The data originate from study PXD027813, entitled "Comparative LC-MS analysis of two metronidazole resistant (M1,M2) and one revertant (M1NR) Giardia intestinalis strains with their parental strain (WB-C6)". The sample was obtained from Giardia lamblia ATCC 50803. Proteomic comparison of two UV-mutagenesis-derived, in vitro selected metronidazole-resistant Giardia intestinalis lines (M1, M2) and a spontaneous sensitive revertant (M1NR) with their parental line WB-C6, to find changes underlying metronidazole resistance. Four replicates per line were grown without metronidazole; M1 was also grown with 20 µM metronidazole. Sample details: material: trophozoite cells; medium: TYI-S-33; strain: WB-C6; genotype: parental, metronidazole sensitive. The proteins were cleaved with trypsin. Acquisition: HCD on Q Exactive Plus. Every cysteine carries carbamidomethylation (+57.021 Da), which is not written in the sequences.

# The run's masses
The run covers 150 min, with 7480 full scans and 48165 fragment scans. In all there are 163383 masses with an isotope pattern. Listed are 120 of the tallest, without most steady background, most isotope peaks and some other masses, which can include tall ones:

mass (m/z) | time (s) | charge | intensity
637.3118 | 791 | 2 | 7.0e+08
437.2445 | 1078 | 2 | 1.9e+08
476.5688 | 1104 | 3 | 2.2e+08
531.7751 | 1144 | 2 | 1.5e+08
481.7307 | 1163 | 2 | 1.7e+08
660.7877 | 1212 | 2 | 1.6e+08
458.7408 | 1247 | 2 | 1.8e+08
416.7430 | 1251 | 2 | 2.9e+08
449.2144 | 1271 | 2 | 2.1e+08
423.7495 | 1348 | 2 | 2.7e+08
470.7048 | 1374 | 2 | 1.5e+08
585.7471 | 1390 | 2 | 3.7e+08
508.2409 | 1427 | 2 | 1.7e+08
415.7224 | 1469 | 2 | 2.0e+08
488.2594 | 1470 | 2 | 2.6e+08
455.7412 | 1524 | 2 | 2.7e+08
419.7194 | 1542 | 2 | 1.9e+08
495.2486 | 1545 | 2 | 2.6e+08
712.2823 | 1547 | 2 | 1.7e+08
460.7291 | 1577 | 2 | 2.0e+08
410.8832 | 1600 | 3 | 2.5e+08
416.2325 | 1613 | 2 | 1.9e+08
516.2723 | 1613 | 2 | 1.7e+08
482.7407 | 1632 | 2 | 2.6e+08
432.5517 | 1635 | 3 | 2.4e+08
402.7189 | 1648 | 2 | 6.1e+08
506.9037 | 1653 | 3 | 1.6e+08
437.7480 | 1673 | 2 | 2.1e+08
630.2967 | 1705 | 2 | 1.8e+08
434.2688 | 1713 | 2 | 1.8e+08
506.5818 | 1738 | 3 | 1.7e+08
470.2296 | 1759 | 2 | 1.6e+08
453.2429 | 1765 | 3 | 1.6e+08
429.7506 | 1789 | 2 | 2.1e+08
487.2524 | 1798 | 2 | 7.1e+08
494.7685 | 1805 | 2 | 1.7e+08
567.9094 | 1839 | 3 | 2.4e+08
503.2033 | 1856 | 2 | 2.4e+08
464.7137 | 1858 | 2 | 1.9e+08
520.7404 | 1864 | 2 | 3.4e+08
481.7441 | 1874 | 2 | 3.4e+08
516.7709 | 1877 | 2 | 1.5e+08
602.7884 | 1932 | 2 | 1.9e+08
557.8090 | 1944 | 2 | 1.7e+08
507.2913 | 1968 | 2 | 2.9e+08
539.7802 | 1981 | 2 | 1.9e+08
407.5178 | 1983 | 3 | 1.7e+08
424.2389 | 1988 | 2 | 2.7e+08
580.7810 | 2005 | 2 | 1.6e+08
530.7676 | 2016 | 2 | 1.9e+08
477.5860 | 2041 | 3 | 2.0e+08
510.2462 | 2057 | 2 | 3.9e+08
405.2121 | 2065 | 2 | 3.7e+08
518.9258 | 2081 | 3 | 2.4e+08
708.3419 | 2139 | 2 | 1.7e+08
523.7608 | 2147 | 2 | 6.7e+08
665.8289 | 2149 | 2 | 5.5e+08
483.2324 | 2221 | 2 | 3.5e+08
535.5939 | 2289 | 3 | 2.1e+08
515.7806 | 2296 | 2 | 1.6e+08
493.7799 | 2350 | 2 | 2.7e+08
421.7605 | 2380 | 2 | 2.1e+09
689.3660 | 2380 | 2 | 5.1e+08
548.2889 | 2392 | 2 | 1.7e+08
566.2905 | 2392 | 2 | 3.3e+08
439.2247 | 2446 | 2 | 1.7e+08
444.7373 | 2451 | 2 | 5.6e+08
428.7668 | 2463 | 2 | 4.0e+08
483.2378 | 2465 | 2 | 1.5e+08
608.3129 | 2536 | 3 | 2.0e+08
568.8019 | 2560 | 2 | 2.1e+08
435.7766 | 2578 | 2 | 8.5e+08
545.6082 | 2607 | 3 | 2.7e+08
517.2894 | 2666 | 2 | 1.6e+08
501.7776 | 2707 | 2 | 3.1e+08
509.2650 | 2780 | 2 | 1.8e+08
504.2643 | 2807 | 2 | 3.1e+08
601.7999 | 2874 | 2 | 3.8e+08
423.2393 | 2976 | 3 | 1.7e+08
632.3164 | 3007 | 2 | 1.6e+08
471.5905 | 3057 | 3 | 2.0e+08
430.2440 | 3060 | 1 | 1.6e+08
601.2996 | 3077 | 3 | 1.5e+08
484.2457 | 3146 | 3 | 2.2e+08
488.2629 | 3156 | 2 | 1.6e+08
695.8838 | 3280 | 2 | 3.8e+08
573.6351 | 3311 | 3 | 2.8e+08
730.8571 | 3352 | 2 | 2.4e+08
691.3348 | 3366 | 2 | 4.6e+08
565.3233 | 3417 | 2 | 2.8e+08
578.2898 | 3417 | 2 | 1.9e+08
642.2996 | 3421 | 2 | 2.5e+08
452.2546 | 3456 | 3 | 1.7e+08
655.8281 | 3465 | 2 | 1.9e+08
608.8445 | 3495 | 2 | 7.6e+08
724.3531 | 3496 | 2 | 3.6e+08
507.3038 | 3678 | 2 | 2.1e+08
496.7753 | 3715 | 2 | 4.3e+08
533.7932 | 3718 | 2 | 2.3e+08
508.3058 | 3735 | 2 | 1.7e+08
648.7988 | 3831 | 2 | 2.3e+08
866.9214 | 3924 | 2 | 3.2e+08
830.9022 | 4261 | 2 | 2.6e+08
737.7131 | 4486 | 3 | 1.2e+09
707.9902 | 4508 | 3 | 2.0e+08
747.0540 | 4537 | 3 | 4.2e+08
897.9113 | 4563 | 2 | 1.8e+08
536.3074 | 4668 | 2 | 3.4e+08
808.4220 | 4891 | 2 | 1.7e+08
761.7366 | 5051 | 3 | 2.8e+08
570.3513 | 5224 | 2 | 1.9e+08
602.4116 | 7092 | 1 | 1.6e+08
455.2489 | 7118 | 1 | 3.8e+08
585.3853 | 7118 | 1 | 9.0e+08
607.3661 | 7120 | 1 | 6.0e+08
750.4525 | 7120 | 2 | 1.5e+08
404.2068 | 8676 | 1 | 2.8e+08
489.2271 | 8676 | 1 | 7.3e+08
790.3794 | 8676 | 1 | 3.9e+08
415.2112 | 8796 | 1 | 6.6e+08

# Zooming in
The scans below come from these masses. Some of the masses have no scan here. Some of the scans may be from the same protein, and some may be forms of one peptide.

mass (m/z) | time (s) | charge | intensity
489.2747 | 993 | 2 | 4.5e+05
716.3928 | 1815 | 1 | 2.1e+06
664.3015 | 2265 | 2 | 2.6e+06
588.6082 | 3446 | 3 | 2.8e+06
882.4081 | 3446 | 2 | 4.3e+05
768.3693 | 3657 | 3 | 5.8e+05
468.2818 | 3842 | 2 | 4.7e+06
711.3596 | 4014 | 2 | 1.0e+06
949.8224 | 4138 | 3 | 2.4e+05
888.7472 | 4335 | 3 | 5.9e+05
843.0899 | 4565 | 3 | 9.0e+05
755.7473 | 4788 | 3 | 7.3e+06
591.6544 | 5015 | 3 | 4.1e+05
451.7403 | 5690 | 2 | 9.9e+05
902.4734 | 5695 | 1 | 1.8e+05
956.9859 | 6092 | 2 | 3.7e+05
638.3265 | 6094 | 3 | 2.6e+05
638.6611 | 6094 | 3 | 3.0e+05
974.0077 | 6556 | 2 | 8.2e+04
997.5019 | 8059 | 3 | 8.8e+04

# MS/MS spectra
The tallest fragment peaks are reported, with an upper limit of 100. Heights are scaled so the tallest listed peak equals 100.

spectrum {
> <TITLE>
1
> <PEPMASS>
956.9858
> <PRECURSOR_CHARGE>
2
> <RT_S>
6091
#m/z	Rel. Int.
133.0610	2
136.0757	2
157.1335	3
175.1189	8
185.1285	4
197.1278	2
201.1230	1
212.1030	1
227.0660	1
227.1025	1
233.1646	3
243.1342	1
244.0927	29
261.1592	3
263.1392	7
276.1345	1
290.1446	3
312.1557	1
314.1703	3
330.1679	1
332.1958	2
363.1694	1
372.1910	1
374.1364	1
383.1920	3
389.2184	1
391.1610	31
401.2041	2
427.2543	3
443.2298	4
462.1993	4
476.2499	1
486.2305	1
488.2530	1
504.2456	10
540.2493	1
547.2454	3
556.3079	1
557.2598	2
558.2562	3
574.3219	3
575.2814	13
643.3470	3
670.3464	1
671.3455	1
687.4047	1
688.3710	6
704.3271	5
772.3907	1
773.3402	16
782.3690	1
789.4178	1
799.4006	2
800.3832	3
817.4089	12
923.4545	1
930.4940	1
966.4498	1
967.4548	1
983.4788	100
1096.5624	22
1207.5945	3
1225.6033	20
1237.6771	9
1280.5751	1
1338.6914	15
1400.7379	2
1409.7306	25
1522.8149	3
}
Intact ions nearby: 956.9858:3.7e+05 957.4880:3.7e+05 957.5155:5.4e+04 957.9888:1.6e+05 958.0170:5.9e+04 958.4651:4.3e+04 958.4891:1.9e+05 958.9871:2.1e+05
Peaks accounted for:
y1+: 175.1189
y2+: 290.1446
y4+: 547.2454
y6+: 773.3402
y8+: 983.4788
y9+: 1096.5624
y10+: 1225.6033
y11+: 1338.6914
y12+: 1409.7306
y13+: 1522.8149
b2+: 244.0927
b3+: 391.1610
b4+: 504.2456
b5+: 575.2814
b6+: 688.3710
b7+: 817.4089
b8+: 930.4940
b11+: 1237.6771
y8-NH3+: 966.4498
y10-H2O+: 1207.5945
b2-NH3+: 227.0660
b3-NH3+: 374.1364
b4-H2O+: 486.2305
b5-NH3+: 558.2562
b6-NH3+: 671.3455
b7-H2O+: 799.4006
b7-NH3+: 800.3832
a3+: 363.1694
a4+: 476.2499
a7+: 789.4178
internal IA-CO: 157.1335
internal IA: 185.1285
internal PE: 227.1025
internal FI-CO: 233.1646
internal LE: 243.1342
internal FI: 261.1592
internal QF: 276.1345
internal ALE: 314.1703
internal FIA: 332.1958
internal QFI: 389.2184
internal IALE: 427.2543
Shortlist: {"DQFIALEIPLPEQEDR": 0.99}

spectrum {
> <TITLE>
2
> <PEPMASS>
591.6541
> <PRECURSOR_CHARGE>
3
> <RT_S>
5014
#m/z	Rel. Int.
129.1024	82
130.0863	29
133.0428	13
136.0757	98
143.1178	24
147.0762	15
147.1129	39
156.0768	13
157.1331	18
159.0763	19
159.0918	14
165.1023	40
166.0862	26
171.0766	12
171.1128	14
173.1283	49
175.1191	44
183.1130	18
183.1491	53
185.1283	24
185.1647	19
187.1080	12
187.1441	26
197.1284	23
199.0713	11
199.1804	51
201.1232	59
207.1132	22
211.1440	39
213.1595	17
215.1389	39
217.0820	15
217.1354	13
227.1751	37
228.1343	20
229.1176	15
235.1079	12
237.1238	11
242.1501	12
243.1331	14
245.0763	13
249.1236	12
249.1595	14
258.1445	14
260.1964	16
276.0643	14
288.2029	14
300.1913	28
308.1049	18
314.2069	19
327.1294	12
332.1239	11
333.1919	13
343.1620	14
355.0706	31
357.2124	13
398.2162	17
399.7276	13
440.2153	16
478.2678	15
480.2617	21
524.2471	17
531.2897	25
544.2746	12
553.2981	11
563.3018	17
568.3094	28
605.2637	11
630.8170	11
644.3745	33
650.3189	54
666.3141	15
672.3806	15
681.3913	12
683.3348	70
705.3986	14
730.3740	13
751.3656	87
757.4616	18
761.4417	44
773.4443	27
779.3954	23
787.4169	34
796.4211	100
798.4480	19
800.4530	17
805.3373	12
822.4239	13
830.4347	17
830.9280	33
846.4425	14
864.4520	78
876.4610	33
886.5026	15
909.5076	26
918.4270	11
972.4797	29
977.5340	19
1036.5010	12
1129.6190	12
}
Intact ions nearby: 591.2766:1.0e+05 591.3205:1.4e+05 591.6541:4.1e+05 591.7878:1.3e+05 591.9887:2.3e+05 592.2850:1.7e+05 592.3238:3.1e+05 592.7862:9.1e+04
Peaks accounted for:
y1+: 147.1129
y2+: 260.1964
y4+: 478.2678
y6+: 650.3189
y7+: 751.3656
y8+: 864.4520
y9+: 977.5340
b2+: 229.1176
b3+: 357.2124
b6+: 683.3348
b7+: 796.4211
b8+: 909.5076
y1-H2O+: 129.1024
y1-NH3+: 130.0863
y8-H2O+: 846.4425
y9-H2O++: 480.2617
b6-NH3+: 666.3141
b7-NH3+: 779.3954
a2+: 201.1232
internal PDN: 327.1294
internal DNI: 343.1620
internal PDNI: 440.2153
internal PDNIL: 553.2981
Shortlist: {"DLKPDNILLTGDSMIK": 0.99}

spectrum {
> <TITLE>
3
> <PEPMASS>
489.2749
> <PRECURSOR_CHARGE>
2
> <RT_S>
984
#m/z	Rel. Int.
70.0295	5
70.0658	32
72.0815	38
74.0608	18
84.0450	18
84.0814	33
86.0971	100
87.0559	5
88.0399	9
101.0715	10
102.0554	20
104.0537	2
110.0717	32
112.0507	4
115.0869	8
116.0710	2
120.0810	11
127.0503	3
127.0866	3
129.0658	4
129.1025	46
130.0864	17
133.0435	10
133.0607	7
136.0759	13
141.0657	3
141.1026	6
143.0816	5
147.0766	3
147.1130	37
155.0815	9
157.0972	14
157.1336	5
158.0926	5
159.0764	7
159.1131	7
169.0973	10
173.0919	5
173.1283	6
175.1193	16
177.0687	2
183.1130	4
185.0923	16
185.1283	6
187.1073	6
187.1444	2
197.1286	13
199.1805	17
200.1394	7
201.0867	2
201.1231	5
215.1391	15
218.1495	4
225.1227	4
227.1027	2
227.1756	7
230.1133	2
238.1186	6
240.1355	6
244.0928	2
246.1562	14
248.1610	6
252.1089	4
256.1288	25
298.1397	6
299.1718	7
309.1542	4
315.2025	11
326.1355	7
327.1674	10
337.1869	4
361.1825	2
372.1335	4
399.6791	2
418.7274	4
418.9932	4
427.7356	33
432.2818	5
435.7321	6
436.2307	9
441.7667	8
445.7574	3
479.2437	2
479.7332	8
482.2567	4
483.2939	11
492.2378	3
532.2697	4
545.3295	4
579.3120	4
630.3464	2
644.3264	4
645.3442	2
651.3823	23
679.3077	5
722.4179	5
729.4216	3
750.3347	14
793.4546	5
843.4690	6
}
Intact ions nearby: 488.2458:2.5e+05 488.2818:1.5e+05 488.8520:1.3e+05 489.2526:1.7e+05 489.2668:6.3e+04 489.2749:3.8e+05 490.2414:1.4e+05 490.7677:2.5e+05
Peaks accounted for:
y1+: 147.1130
y2+: 218.1495
y3+: 315.2025
y5+: 483.2939
y7+: 651.3823
y8+: 722.4179
y9+: 793.4546
y10++: 445.7574
b2+: 185.0923
b3+: 256.1288
b4+: 327.1674
y1-H2O+: 129.1025
y1-NH3+: 130.0864
y2-H2O+: 200.1394
y2-NH3+: 201.1231
b3-H2O+: 238.1186
b4-H2O+: 309.1542
a2+: 157.0972
a4+: 299.1718
internal PAA: 240.1355
internal PAAP: 337.1869
imm. P: 70.0658
imm. K-NH3: 84.0814
Shortlist: {"SPAAPAPAPAK": 0.99}

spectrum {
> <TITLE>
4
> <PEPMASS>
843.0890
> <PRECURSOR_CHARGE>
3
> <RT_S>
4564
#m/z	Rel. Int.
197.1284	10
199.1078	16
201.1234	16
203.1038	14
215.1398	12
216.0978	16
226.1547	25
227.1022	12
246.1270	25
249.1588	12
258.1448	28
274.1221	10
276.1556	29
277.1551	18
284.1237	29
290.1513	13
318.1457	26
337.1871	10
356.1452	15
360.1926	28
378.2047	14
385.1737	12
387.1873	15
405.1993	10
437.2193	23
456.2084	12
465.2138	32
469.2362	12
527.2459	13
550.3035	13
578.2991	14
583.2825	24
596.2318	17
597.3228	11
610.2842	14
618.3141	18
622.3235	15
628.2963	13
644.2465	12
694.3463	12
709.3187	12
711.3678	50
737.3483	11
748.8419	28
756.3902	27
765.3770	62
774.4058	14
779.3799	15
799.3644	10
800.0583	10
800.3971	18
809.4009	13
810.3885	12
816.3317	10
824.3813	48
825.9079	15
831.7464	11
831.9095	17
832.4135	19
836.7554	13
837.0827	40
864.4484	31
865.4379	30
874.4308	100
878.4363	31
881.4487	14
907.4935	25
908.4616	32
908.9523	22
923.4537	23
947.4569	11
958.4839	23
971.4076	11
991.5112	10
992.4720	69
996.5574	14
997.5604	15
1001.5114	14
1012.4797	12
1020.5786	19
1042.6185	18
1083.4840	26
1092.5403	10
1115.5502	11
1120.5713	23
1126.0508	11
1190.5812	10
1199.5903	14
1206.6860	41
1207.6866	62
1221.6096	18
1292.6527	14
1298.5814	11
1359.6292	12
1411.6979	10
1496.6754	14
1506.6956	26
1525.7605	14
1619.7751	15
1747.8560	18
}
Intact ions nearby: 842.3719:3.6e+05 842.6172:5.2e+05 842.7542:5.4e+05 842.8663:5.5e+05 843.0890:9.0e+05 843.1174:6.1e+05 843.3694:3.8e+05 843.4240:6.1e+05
Peaks accounted for:
y2+: 276.1556
y3+: 405.1993
y3++: 203.1038
y6+: 618.3141
y7+: 765.3770
y8+: 864.4484
y9+: 1001.5114
y10+: 1115.5502
y12+: 1359.6292
y13+: 1506.6956
y14+: 1619.7751
y14++: 810.3885
y16++: 908.4616
y21++: 1199.5903
y21+++: 800.0583
b2+: 226.1547
b5+: 597.3228
b6+: 711.3678
b8+: 907.4935
b9+: 1020.5786
b12+: 1411.6979
b13+: 1525.7605
b14++: 831.9095
b15++: 881.4487
b20++: 1126.0508
b21++: 1190.5812
y2-H2O+: 258.1448
y3-H2O+: 387.1873
b3-H2O+: 337.1871
b6-NH3+: 694.3463
precursor-H2O+++: 836.7554
precursor-NH3+++: 837.0827
internal PEE: 356.1452
y21+++ M+1: 800.3971
b14++ M+1: 832.4135
Shortlist: {"KPEELNPVIFDENHVFGGVEEK with an M+1 precursor": 0.99}

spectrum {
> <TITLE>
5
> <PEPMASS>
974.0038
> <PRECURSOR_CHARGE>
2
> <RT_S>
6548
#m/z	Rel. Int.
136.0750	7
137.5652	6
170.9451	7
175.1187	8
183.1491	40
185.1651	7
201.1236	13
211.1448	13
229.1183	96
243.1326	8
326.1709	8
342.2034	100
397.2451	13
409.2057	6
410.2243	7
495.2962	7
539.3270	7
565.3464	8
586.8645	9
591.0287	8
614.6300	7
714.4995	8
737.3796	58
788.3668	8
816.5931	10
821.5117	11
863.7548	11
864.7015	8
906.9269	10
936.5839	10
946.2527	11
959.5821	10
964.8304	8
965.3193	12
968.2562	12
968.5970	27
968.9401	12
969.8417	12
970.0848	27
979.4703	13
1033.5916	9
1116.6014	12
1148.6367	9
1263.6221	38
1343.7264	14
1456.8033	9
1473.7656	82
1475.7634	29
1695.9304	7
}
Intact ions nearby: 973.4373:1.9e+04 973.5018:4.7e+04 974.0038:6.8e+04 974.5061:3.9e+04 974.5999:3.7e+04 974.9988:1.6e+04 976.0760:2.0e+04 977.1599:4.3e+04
Peaks accounted for:
y9+: 979.4703
y12+: 1263.6221
y14+: 1473.7656
y14++: 737.3796
b2+: 229.1183
b3+: 342.2034
a2+: 201.1236
internal PL-CO: 183.1491
internal PL: 211.1448
internal EL: 243.1326
Shortlist: {"VELMPLGNLDAELTATMK with an M+1 precursor": 0.85, "another sequence or form": 0.15}

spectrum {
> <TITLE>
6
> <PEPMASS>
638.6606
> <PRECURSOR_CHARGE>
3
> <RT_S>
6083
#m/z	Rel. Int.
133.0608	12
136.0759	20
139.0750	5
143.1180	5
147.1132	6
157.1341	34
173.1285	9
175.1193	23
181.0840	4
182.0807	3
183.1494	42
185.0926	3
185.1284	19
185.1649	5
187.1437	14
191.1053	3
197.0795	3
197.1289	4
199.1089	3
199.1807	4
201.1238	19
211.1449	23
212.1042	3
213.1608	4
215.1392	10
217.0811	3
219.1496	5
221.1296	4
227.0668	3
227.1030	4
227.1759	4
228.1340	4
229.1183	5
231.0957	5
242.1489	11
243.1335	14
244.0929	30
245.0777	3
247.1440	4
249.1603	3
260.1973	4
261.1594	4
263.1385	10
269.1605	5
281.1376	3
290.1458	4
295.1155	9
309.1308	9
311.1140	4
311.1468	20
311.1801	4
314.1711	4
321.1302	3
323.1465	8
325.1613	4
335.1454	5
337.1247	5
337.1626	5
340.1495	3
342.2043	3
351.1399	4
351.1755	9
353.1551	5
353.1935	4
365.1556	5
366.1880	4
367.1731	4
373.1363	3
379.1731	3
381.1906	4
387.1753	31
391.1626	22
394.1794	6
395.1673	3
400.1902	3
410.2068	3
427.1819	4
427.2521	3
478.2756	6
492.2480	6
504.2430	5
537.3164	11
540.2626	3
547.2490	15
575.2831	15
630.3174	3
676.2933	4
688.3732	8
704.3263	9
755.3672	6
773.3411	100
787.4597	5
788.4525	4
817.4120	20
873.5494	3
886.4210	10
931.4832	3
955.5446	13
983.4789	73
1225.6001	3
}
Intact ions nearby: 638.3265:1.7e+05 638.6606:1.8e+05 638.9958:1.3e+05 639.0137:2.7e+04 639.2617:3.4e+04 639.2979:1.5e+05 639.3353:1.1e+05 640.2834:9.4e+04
Peaks accounted for:
y1+: 175.1193
y2+: 290.1458
y4+: 547.2490
y5+: 676.2933
y6+: 773.3411
y6++: 387.1753
y7+: 886.4210
y8+: 983.4789
y8++: 492.2480
y10+: 1225.6001
b2+: 244.0929
b3+: 391.1626
b4+: 504.2430
b5+: 575.2831
b6+: 688.3732
b7+: 817.4120
b2-NH3+: 227.0668
internal ALE: 314.1711
internal QED: 373.1363
internal IALE: 427.2521
Shortlist: {"DQFIALEIPLPEQEDR with an M+1 precursor": 0.99}

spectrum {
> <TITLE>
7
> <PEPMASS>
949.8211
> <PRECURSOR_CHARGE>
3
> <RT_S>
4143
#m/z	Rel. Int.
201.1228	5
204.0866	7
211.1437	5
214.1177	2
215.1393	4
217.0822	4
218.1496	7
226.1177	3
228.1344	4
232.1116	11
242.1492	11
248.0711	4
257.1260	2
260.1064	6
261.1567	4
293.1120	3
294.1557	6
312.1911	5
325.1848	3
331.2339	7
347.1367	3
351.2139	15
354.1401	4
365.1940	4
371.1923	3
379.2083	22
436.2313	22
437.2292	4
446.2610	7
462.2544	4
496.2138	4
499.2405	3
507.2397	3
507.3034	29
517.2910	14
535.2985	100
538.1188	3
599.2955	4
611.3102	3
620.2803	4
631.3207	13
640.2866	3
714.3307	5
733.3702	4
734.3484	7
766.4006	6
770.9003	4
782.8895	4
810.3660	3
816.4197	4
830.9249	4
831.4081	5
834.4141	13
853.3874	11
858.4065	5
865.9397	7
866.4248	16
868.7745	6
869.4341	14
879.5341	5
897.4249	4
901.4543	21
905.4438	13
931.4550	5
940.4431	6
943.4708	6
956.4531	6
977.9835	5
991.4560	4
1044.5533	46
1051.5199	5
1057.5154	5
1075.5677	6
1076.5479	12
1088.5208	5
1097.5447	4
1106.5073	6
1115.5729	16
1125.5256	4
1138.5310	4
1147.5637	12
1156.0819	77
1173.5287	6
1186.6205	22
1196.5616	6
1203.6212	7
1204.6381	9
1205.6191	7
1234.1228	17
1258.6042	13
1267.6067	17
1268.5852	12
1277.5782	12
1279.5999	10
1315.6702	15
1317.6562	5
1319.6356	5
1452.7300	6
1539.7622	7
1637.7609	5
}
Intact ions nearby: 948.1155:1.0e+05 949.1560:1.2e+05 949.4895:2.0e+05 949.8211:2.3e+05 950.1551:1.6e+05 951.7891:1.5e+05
Peaks accounted for:
y2+: 218.1496
y3+: 331.2339
y4+: 446.2610
y5+: 517.2910
y7+: 733.3702
y8+: 834.4141
y10+: 1044.5533
y12+: 1186.6205
y13+: 1315.6702
y14+: 1452.7300
y15+: 1539.7622
y18++: 905.4438
y23++: 1156.0819
y24++: 1205.6191
y25++: 1234.1228
y26+++: 868.7745
b3+: 242.1492
b4+: 379.2083
b5+: 436.2313
b6+: 535.2985
b18++: 865.9397
b19++: 901.4543
y2-NH3+: 201.1228
y23-NH3++: 1147.5637
a4+: 351.2139
a6+: 507.3034
precursor-NH3+++: 943.4708
internal PI: 211.1437
internal IT: 215.1393
internal SE: 217.0822
internal GQA: 257.1260
internal IF: 261.1567
internal HGV: 294.1557
internal PIT: 312.1911
internal SHE: 354.1401
internal AHGV: 365.1940
internal ADLA: 371.1923
Shortlist: {"GLAHGVPIFSGQAASHEAAPITSEADLAK with an M+2 precursor": 0.99}

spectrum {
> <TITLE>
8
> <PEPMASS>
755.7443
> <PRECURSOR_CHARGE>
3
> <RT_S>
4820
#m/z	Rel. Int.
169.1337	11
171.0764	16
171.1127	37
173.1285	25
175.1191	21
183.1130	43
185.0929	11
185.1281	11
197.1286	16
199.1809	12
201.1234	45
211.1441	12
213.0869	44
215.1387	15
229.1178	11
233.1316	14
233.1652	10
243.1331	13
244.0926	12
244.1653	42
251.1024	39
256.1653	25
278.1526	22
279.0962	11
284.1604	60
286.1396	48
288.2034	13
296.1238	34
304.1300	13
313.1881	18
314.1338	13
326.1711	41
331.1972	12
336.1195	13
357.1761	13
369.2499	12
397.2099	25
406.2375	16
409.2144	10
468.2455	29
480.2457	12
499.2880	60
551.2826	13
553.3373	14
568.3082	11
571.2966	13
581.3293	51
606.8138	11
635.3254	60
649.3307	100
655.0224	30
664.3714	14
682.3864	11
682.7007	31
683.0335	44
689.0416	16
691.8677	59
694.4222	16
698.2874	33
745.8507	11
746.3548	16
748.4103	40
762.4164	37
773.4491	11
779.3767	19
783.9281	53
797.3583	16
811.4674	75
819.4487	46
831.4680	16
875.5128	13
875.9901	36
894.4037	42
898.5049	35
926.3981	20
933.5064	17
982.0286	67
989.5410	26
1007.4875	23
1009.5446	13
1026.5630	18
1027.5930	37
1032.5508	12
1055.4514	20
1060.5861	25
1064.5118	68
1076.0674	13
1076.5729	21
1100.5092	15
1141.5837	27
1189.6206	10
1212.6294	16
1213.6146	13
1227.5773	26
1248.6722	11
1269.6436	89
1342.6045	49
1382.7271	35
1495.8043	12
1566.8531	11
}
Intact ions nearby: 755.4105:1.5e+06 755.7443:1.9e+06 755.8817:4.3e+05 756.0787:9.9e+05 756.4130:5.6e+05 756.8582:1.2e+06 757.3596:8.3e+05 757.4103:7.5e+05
Peaks accounted for:
y2+: 244.1653
y3+: 331.1972
y5+: 499.2880
y8+: 811.4674
y8++: 406.2375
y9+: 898.5049
y10+: 1026.5630
y11+: 1141.5837
y11++: 571.2966
y12+: 1212.6294
y12++: 606.8138
y13+: 1269.6436
y13++: 635.3254
y14+: 1382.7271
y14++: 691.8677
y15+: 1495.8043
y15++: 748.4103
y16+: 1566.8531
y16++: 783.9281
y17++: 819.4487
y18++: 875.9901
y19++: 933.5064
y20++: 982.0286
y20+++: 655.0224
y21++: 1032.5508
y22++: 1076.0674
b2+: 201.1234
y3-H2O+: 313.1881
b2-H2O+: 183.1130
b3-H2O+: 284.1604
a2+: 173.1285
internal IG: 171.1127
internal SP: 185.0929
internal LA: 185.1281
internal PD: 213.0869
internal DL: 229.1178
internal DQ: 244.0926
internal LAA: 256.1653
internal STP: 286.1396
internal TPD-H2O: 296.1238
internal TPD: 314.1338
internal PDL: 326.1711
internal IGAD: 357.1761
internal LAAL: 369.2499
internal PDLA: 397.2099
internal PDLAA: 468.2455
internal PSKPAS: 568.3082
internal PDLAAL: 581.3293
y22++ M+1: 1076.5729
Shortlist: {"ISTPDLAALIGADQSPSKPASPK with an M+1 precursor": 0.99}

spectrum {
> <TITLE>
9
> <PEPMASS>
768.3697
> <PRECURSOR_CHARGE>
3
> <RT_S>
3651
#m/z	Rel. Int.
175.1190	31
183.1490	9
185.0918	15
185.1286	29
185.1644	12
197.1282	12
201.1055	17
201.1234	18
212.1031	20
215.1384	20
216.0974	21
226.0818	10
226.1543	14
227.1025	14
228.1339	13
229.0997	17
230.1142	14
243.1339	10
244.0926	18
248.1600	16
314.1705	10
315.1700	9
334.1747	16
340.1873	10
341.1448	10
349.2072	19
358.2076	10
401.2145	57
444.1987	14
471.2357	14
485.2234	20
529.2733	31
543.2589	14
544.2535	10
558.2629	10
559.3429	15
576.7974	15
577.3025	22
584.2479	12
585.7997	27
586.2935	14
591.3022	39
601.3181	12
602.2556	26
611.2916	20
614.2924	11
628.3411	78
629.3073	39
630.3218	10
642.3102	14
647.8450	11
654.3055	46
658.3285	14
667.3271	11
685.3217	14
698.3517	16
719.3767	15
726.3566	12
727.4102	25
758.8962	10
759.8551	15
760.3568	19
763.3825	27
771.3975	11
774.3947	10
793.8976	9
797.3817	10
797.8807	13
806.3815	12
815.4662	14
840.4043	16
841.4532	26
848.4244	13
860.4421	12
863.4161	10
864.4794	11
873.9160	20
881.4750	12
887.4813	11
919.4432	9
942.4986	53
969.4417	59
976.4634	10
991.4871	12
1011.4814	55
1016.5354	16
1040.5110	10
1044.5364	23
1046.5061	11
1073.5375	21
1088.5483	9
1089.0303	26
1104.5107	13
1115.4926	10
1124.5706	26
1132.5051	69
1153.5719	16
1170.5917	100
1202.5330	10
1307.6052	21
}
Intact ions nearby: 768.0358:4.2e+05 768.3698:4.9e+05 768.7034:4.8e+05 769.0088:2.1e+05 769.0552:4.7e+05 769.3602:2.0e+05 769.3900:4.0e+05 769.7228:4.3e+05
Peaks accounted for:
y1+: 175.1190
y3+: 401.2145
y4+: 529.2733
y5+: 628.3411
y6+: 727.4102
y7+: 841.4532
y8+: 942.4986
y9+: 1073.5375
y10+: 1170.5917
y10++: 585.7997
y11++: 667.3271
b3+: 334.1747
b4+: 471.2357
b5+: 558.2629
b6+: 629.3073
b7+: 726.3566
b8+: 840.4043
b9+: 969.4417
b9++: 485.2234
b10+: 1132.5051
y10-NH3+: 1153.5719
y10-H2O++: 576.7974
y11-H2O++: 658.3285
b6-H2O+: 611.2916
a10+: 1104.5107
internal PM-CO: 201.1055
internal PN: 212.1031
internal TN: 216.0974
internal NE-H2O: 226.0818
internal PE: 227.1025
internal VQ: 228.1339
internal PM: 229.0997
internal NE: 244.0926
internal PNE: 341.1448
internal PMTNV: 543.2589
y10-H2O++ M+1: 577.3025
Shortlist: {"YGIHSAPNEYPMTNVVQPER with an M+1 precursor": 0.99}

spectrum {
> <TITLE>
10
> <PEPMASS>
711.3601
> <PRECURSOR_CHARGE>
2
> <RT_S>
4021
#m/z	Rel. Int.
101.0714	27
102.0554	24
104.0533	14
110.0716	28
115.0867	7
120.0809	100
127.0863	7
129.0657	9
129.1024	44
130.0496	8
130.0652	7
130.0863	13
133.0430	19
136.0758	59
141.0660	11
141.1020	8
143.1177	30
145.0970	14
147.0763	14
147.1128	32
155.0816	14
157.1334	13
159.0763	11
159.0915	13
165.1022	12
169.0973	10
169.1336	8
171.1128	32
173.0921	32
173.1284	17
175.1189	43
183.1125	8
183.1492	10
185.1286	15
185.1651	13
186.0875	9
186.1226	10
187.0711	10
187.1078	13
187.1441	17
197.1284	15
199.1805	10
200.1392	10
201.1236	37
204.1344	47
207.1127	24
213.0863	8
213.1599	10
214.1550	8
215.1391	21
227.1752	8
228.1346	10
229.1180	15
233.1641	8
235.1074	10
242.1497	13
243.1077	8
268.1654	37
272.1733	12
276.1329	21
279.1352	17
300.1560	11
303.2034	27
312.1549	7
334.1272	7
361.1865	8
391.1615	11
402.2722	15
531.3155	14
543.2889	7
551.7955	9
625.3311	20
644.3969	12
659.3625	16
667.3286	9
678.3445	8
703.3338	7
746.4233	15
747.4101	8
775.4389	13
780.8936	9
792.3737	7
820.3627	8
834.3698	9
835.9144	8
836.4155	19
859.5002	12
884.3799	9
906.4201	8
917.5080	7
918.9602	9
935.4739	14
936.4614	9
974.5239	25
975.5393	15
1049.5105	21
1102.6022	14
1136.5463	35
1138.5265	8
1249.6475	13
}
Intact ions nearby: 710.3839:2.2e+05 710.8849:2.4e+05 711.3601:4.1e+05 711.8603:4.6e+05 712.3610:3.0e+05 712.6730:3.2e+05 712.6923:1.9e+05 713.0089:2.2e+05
Peaks accounted for:
y1+: 147.1128
y2+: 204.1344
y3+: 303.2034
y4+: 402.2722
y5+: 531.3155
y6+: 644.3969
y7+: 775.4389
y8+: 935.4739
y9+: 1049.5105
y10+: 1136.5463
b2+: 173.0921
y1-H2O+: 129.1024
y1-NH3+: 130.0863
y2-H2O+: 186.1226
y2-NH3+: 187.1078
y12-NH3++: 667.3286
b2-H2O+: 155.0816
b3-H2O+: 268.1654
a2+: 145.0970
imm. E: 102.0554
imm. M: 104.0533
imm. C(cam): 133.0430
Shortlist: {"ATLSNCMIEVVGK": 0.99}

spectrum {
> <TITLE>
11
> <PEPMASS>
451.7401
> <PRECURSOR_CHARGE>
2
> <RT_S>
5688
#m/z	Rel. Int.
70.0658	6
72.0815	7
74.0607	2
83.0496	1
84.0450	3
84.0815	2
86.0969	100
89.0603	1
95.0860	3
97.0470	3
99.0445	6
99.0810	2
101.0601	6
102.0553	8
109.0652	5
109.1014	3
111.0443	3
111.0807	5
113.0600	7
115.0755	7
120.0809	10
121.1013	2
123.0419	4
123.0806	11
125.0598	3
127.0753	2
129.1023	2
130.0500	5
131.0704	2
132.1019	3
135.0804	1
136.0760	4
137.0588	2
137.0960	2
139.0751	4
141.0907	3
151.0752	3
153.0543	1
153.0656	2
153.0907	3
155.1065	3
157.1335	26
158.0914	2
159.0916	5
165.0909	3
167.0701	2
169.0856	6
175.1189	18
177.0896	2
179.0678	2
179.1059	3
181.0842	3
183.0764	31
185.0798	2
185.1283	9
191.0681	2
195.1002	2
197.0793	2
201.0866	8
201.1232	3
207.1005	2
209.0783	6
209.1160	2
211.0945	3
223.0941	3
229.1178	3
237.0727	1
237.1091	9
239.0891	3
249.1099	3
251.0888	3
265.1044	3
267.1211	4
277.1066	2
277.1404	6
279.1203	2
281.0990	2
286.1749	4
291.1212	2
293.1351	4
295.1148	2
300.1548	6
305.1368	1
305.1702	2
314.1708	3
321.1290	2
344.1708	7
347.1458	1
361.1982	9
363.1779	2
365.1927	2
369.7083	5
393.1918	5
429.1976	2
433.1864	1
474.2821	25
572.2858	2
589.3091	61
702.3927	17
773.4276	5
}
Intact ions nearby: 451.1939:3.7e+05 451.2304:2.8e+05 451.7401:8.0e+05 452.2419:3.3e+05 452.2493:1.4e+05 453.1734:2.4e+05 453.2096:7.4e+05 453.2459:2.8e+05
Peaks accounted for:
y1+: 175.1189
y2+: 361.1982
y3+: 474.2821
y4+: 589.3091
y5+: 702.3927
y6+: 773.4276
b1+: 130.0500
b2+: 201.0866
b3+: 314.1708
b4+: 429.1976
y1-NH3+: 158.0914
y2-NH3+: 344.1708
y4-NH3+: 572.2858
b2-H2O+: 183.0764
a1+: 102.0553
a3+: 286.1749
internal AL-CO: 157.1335
internal AL: 185.1283
internal LD-CO: 201.1232
internal LD: 229.1178
internal ALD: 300.1548
imm. L/I: 86.0969
imm. W: 159.0916
Shortlist: {"[Acetyl]-SALDLWR": 0.99}

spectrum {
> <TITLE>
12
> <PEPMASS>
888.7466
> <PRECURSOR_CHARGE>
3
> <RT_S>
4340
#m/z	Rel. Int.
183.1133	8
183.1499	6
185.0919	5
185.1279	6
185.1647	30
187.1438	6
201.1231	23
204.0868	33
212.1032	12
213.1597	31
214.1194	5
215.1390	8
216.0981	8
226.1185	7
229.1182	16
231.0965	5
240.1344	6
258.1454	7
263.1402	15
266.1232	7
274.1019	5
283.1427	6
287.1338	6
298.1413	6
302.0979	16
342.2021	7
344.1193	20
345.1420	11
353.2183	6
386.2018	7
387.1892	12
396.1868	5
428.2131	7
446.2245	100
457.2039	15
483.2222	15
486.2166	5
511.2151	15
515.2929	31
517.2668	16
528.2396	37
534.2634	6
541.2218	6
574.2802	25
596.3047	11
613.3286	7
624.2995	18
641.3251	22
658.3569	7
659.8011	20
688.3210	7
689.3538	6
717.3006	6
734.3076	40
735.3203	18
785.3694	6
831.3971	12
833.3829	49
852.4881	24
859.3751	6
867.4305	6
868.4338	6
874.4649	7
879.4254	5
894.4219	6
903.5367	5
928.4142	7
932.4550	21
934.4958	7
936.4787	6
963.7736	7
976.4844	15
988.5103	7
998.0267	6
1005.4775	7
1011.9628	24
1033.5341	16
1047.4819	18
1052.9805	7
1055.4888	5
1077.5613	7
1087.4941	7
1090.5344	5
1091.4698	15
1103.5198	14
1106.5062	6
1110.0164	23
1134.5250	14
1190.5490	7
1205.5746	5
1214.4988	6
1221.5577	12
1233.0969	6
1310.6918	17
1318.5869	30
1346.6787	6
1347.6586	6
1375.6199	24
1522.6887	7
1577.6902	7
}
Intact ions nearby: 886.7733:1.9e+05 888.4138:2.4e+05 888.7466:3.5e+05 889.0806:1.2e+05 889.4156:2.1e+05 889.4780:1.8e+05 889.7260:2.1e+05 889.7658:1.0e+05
Peaks accounted for:
y4+: 446.2245
y5+: 517.2668
y6+: 574.2802
y7+: 734.3076
y8+: 833.3829
y9+: 932.4550
y10+: 1047.4819
y11+: 1134.5250
y12+: 1221.5577
y13+: 1318.5869
y13++: 659.8011
y14+: 1375.6199
y14++: 688.3210
y15+: 1522.6887
y21++: 1011.9628
b2+: 185.1279
b5+: 528.2396
b6+: 641.3251
y4-H2O+: 428.2131
y7-NH3+: 717.3006
b4-NH3+: 396.1868
b5-NH3+: 511.2151
b6-NH3+: 624.2995
a6+: 613.3286
internal PS: 185.0919
internal DL-CO: 201.1231
internal PAG: 226.1185
internal DL: 229.1182
internal NND: 344.1193
internal INND: 457.2039
internal PSSDV: 486.2166
Shortlist: {"AINNDLPAGTSSFGPSSDVVCGAPSDK with an M+1 precursor": 0.99}

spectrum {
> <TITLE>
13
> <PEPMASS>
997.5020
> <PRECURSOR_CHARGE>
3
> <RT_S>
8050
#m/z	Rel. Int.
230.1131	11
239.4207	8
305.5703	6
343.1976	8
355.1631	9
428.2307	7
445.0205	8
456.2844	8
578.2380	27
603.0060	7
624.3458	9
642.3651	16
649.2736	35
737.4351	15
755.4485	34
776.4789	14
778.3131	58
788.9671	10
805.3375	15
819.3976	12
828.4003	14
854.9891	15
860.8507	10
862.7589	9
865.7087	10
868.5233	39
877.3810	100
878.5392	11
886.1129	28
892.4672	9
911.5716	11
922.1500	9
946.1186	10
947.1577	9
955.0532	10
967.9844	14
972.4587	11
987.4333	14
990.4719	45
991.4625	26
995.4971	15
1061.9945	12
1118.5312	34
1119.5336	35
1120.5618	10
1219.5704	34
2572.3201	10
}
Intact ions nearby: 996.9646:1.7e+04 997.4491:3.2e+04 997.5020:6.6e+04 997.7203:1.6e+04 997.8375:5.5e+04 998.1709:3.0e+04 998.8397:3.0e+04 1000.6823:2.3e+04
Peaks accounted for:
y4+: 578.2380
y5+: 649.2736
y6+: 778.3131
y7+: 877.3810
y8+: 990.4719
y9+: 1118.5312
y10+: 1219.5704
y18++: 1061.9945
b7+: 755.4485
b8+: 868.5233
y8-H2O+: 972.4587
b7-H2O+: 737.4351
internal QT: 230.1131
internal TQI: 343.1976
internal PEQ: 355.1631
internal GIAW: 428.2307
y9+ M+1: 1119.5336
Shortlist: {"ILTGIAWIPEQTFSDVTQIVEACNER": 0.90}

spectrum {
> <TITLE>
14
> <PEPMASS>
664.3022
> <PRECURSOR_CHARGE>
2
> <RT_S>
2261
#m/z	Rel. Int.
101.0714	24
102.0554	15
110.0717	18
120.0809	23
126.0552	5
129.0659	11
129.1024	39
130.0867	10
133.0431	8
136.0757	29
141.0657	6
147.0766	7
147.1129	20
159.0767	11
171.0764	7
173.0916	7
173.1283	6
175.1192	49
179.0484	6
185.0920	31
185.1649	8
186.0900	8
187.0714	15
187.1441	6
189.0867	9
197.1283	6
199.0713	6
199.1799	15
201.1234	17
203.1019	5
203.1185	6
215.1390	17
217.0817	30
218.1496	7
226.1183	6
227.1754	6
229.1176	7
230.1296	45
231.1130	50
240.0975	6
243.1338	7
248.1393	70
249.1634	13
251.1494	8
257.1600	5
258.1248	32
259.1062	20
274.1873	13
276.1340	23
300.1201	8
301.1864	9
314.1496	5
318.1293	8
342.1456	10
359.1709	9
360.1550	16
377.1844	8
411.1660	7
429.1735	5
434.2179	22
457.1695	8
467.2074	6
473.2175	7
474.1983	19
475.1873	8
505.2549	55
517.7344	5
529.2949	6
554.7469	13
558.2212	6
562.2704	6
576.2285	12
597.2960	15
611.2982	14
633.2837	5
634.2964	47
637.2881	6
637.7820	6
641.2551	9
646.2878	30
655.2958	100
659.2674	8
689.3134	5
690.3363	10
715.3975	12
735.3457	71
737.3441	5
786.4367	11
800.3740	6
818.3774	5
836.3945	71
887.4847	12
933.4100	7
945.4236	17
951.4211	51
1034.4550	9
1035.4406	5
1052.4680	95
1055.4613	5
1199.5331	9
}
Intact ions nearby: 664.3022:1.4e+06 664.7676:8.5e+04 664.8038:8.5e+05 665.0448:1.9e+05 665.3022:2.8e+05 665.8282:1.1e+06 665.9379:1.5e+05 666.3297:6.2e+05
Peaks accounted for:
y1+: 175.1192
y2+: 274.1873
y3+: 434.2179
y4+: 505.2549
y5+: 634.2964
y6+: 735.3457
y7+: 836.3945
y8+: 951.4211
y9+: 1052.4680
y10+: 1199.5331
b2+: 276.1340
b3+: 377.1844
y2-NH3+: 257.1600
y7-H2O+: 818.3774
y8-H2O+: 933.4100
y8-H2O++: 467.2074
y9-H2O+: 1034.4550
y9-NH3+: 1035.4406
y9-H2O++: 517.7344
b2-H2O+: 258.1248
b2-NH3+: 259.1062
b3-H2O+: 359.1709
b3-NH3+: 360.1550
b4-H2O+: 474.1983
b4-NH3+: 475.1873
b5-NH3+: 576.2285
a1+: 101.0714
a2+: 248.1393
precursor-H2O++: 655.2958
internal TT-H2O: 185.0920
internal TD-CO: 189.0867
internal TD-H2O: 199.0713
internal TT: 203.1019
internal TD: 217.0817
internal TDT-H2O: 300.1201
internal TDT: 318.1293
imm. E: 102.0554
imm. F: 120.0809
imm. C(cam): 133.0431
Shortlist: {"QFTDTTEACVR": 0.99}

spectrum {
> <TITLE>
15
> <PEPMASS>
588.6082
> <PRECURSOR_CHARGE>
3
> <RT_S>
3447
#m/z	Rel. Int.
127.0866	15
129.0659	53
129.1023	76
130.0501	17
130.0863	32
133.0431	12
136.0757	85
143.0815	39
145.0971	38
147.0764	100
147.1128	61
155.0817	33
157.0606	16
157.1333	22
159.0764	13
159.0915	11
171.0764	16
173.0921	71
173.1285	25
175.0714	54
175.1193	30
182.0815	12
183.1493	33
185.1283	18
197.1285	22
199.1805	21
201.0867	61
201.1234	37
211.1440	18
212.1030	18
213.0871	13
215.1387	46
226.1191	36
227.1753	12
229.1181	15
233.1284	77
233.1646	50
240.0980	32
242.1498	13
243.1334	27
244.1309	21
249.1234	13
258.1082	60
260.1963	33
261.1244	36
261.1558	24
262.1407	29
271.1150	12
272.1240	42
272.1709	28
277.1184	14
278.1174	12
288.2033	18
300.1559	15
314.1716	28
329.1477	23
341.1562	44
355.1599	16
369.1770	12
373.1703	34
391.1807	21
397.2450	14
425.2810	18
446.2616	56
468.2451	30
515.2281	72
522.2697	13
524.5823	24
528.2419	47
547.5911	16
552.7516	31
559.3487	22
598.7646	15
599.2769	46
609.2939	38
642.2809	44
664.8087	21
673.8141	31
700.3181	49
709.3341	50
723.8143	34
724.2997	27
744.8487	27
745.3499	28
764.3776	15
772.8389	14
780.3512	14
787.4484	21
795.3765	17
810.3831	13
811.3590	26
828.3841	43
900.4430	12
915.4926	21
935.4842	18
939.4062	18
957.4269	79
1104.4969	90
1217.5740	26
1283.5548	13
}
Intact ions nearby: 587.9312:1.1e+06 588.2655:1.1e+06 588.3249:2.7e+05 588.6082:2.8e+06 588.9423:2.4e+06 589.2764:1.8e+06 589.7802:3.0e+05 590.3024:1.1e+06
Peaks accounted for:
y1+: 147.1128
y2+: 262.1407
y3+: 391.1807
y4+: 528.2419
y5+: 599.2769
y7+: 828.3841
y8+: 957.4269
y9+: 1104.4969
y9++: 552.7516
y10+: 1217.5740
y10++: 609.2939
y11++: 673.8141
y12++: 709.3341
y13++: 744.8487
y14++: 795.3765
b2+: 175.0714
y1-H2O+: 129.1023
y1-NH3+: 130.0863
y2-H2O+: 244.1309
y3-H2O+: 373.1703
y7-NH3+: 811.3590
y11-H2O++: 664.8087
b2-H2O+: 157.0606
b3-H2O+: 258.1082
b4-H2O+: 329.1477
a2+: 147.0764
internal AAE: 272.1240
internal AEL: 314.1716
y13++ M+1: 745.3499
Shortlist: {"SSTAAELFEQTAHEDK": 0.99}

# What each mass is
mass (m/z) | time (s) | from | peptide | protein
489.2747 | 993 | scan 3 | SPAAPAPAPAK | Kinase, NEK (A0A644F348)
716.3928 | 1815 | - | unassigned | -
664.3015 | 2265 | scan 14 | QFTDTTEACVR | Uncharacterized protein (A8BA55)
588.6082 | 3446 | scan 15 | SSTAAELFEQTAHEDK | Uncharacterized protein (A8BA55)
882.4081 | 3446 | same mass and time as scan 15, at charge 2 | SSTAAELFEQTAHEDK | Uncharacterized protein (A8BA55)
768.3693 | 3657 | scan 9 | YGIHSAPNEYPMTNVVQPER with an M+1 precursor | Uncharacterized protein (A8BA55)
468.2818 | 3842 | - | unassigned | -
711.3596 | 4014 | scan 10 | ATLSNCMIEVVGK | V-type proton ATPase subunit a (A8BGB4)
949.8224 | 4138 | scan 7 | GLAHGVPIFSGQAASHEAAPITSEADLAK with an M+2 precursor | V-type proton ATPase subunit a (A8BGB4)
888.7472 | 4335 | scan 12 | AINNDLPAGTSSFGPSSDVVCGAPSDK with an M+1 precursor | Uncharacterized protein (A8BA55)
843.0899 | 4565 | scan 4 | KPEELNPVIFDENHVFGGVEEK with an M+1 precursor | Uncharacterized protein (A8BA55)
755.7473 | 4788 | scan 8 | ISTPDLAALIGADQSPSKPASPK with an M+1 precursor | V-type proton ATPase subunit a (A8BGB4)
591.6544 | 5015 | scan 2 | DLKPDNILLTGDSMIK | Kinase, NEK (A0A644F348)
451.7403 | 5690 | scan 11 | [Acetyl]-SALDLWR | V-type proton ATPase subunit a (A8BGB4)
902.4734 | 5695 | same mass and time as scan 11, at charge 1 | [Acetyl]-SALDLWR | V-type proton ATPase subunit a (A8BGB4)
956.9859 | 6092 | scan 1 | DQFIALEIPLPEQEDR | V-type proton ATPase subunit a (A8BGB4)
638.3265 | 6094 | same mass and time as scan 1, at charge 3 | DQFIALEIPLPEQEDR | V-type proton ATPase subunit a (A8BGB4)
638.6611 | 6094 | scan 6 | DQFIALEIPLPEQEDR with an M+1 precursor | V-type proton ATPase subunit a (A8BGB4)
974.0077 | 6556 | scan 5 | VELMPLGNLDAELTATMK with an M+1 precursor | V-type proton ATPase subunit a (A8BGB4)
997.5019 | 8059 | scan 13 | ILTGIAWIPEQTFSDVTQIVEACNER | V-type proton ATPase subunit a (A8BGB4)

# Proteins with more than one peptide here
- Scans 1, 5, 6, 7, 8, 10, 11 and 13: 7 peptides of V-type proton ATPase subunit a (GL50803_0018470, A8BGB4). These scans cover residues 2-8, 72-105, 197-232, 355-380 and 730-758 of its 933 residues.
- Scans 2 and 3: 2 peptides of Kinase, NEK (GL50803_0013215, A0A644F348). These scans cover residues 146-161 and 325-335 of its 596 residues.
- Scans 4, 9, 12, 14 and 15: 5 peptides of Uncharacterized protein (GL50803_0014507, A8BA55). These scans cover residues 57-92, 109-130, 241-251 and 278-304 of its 388 residues.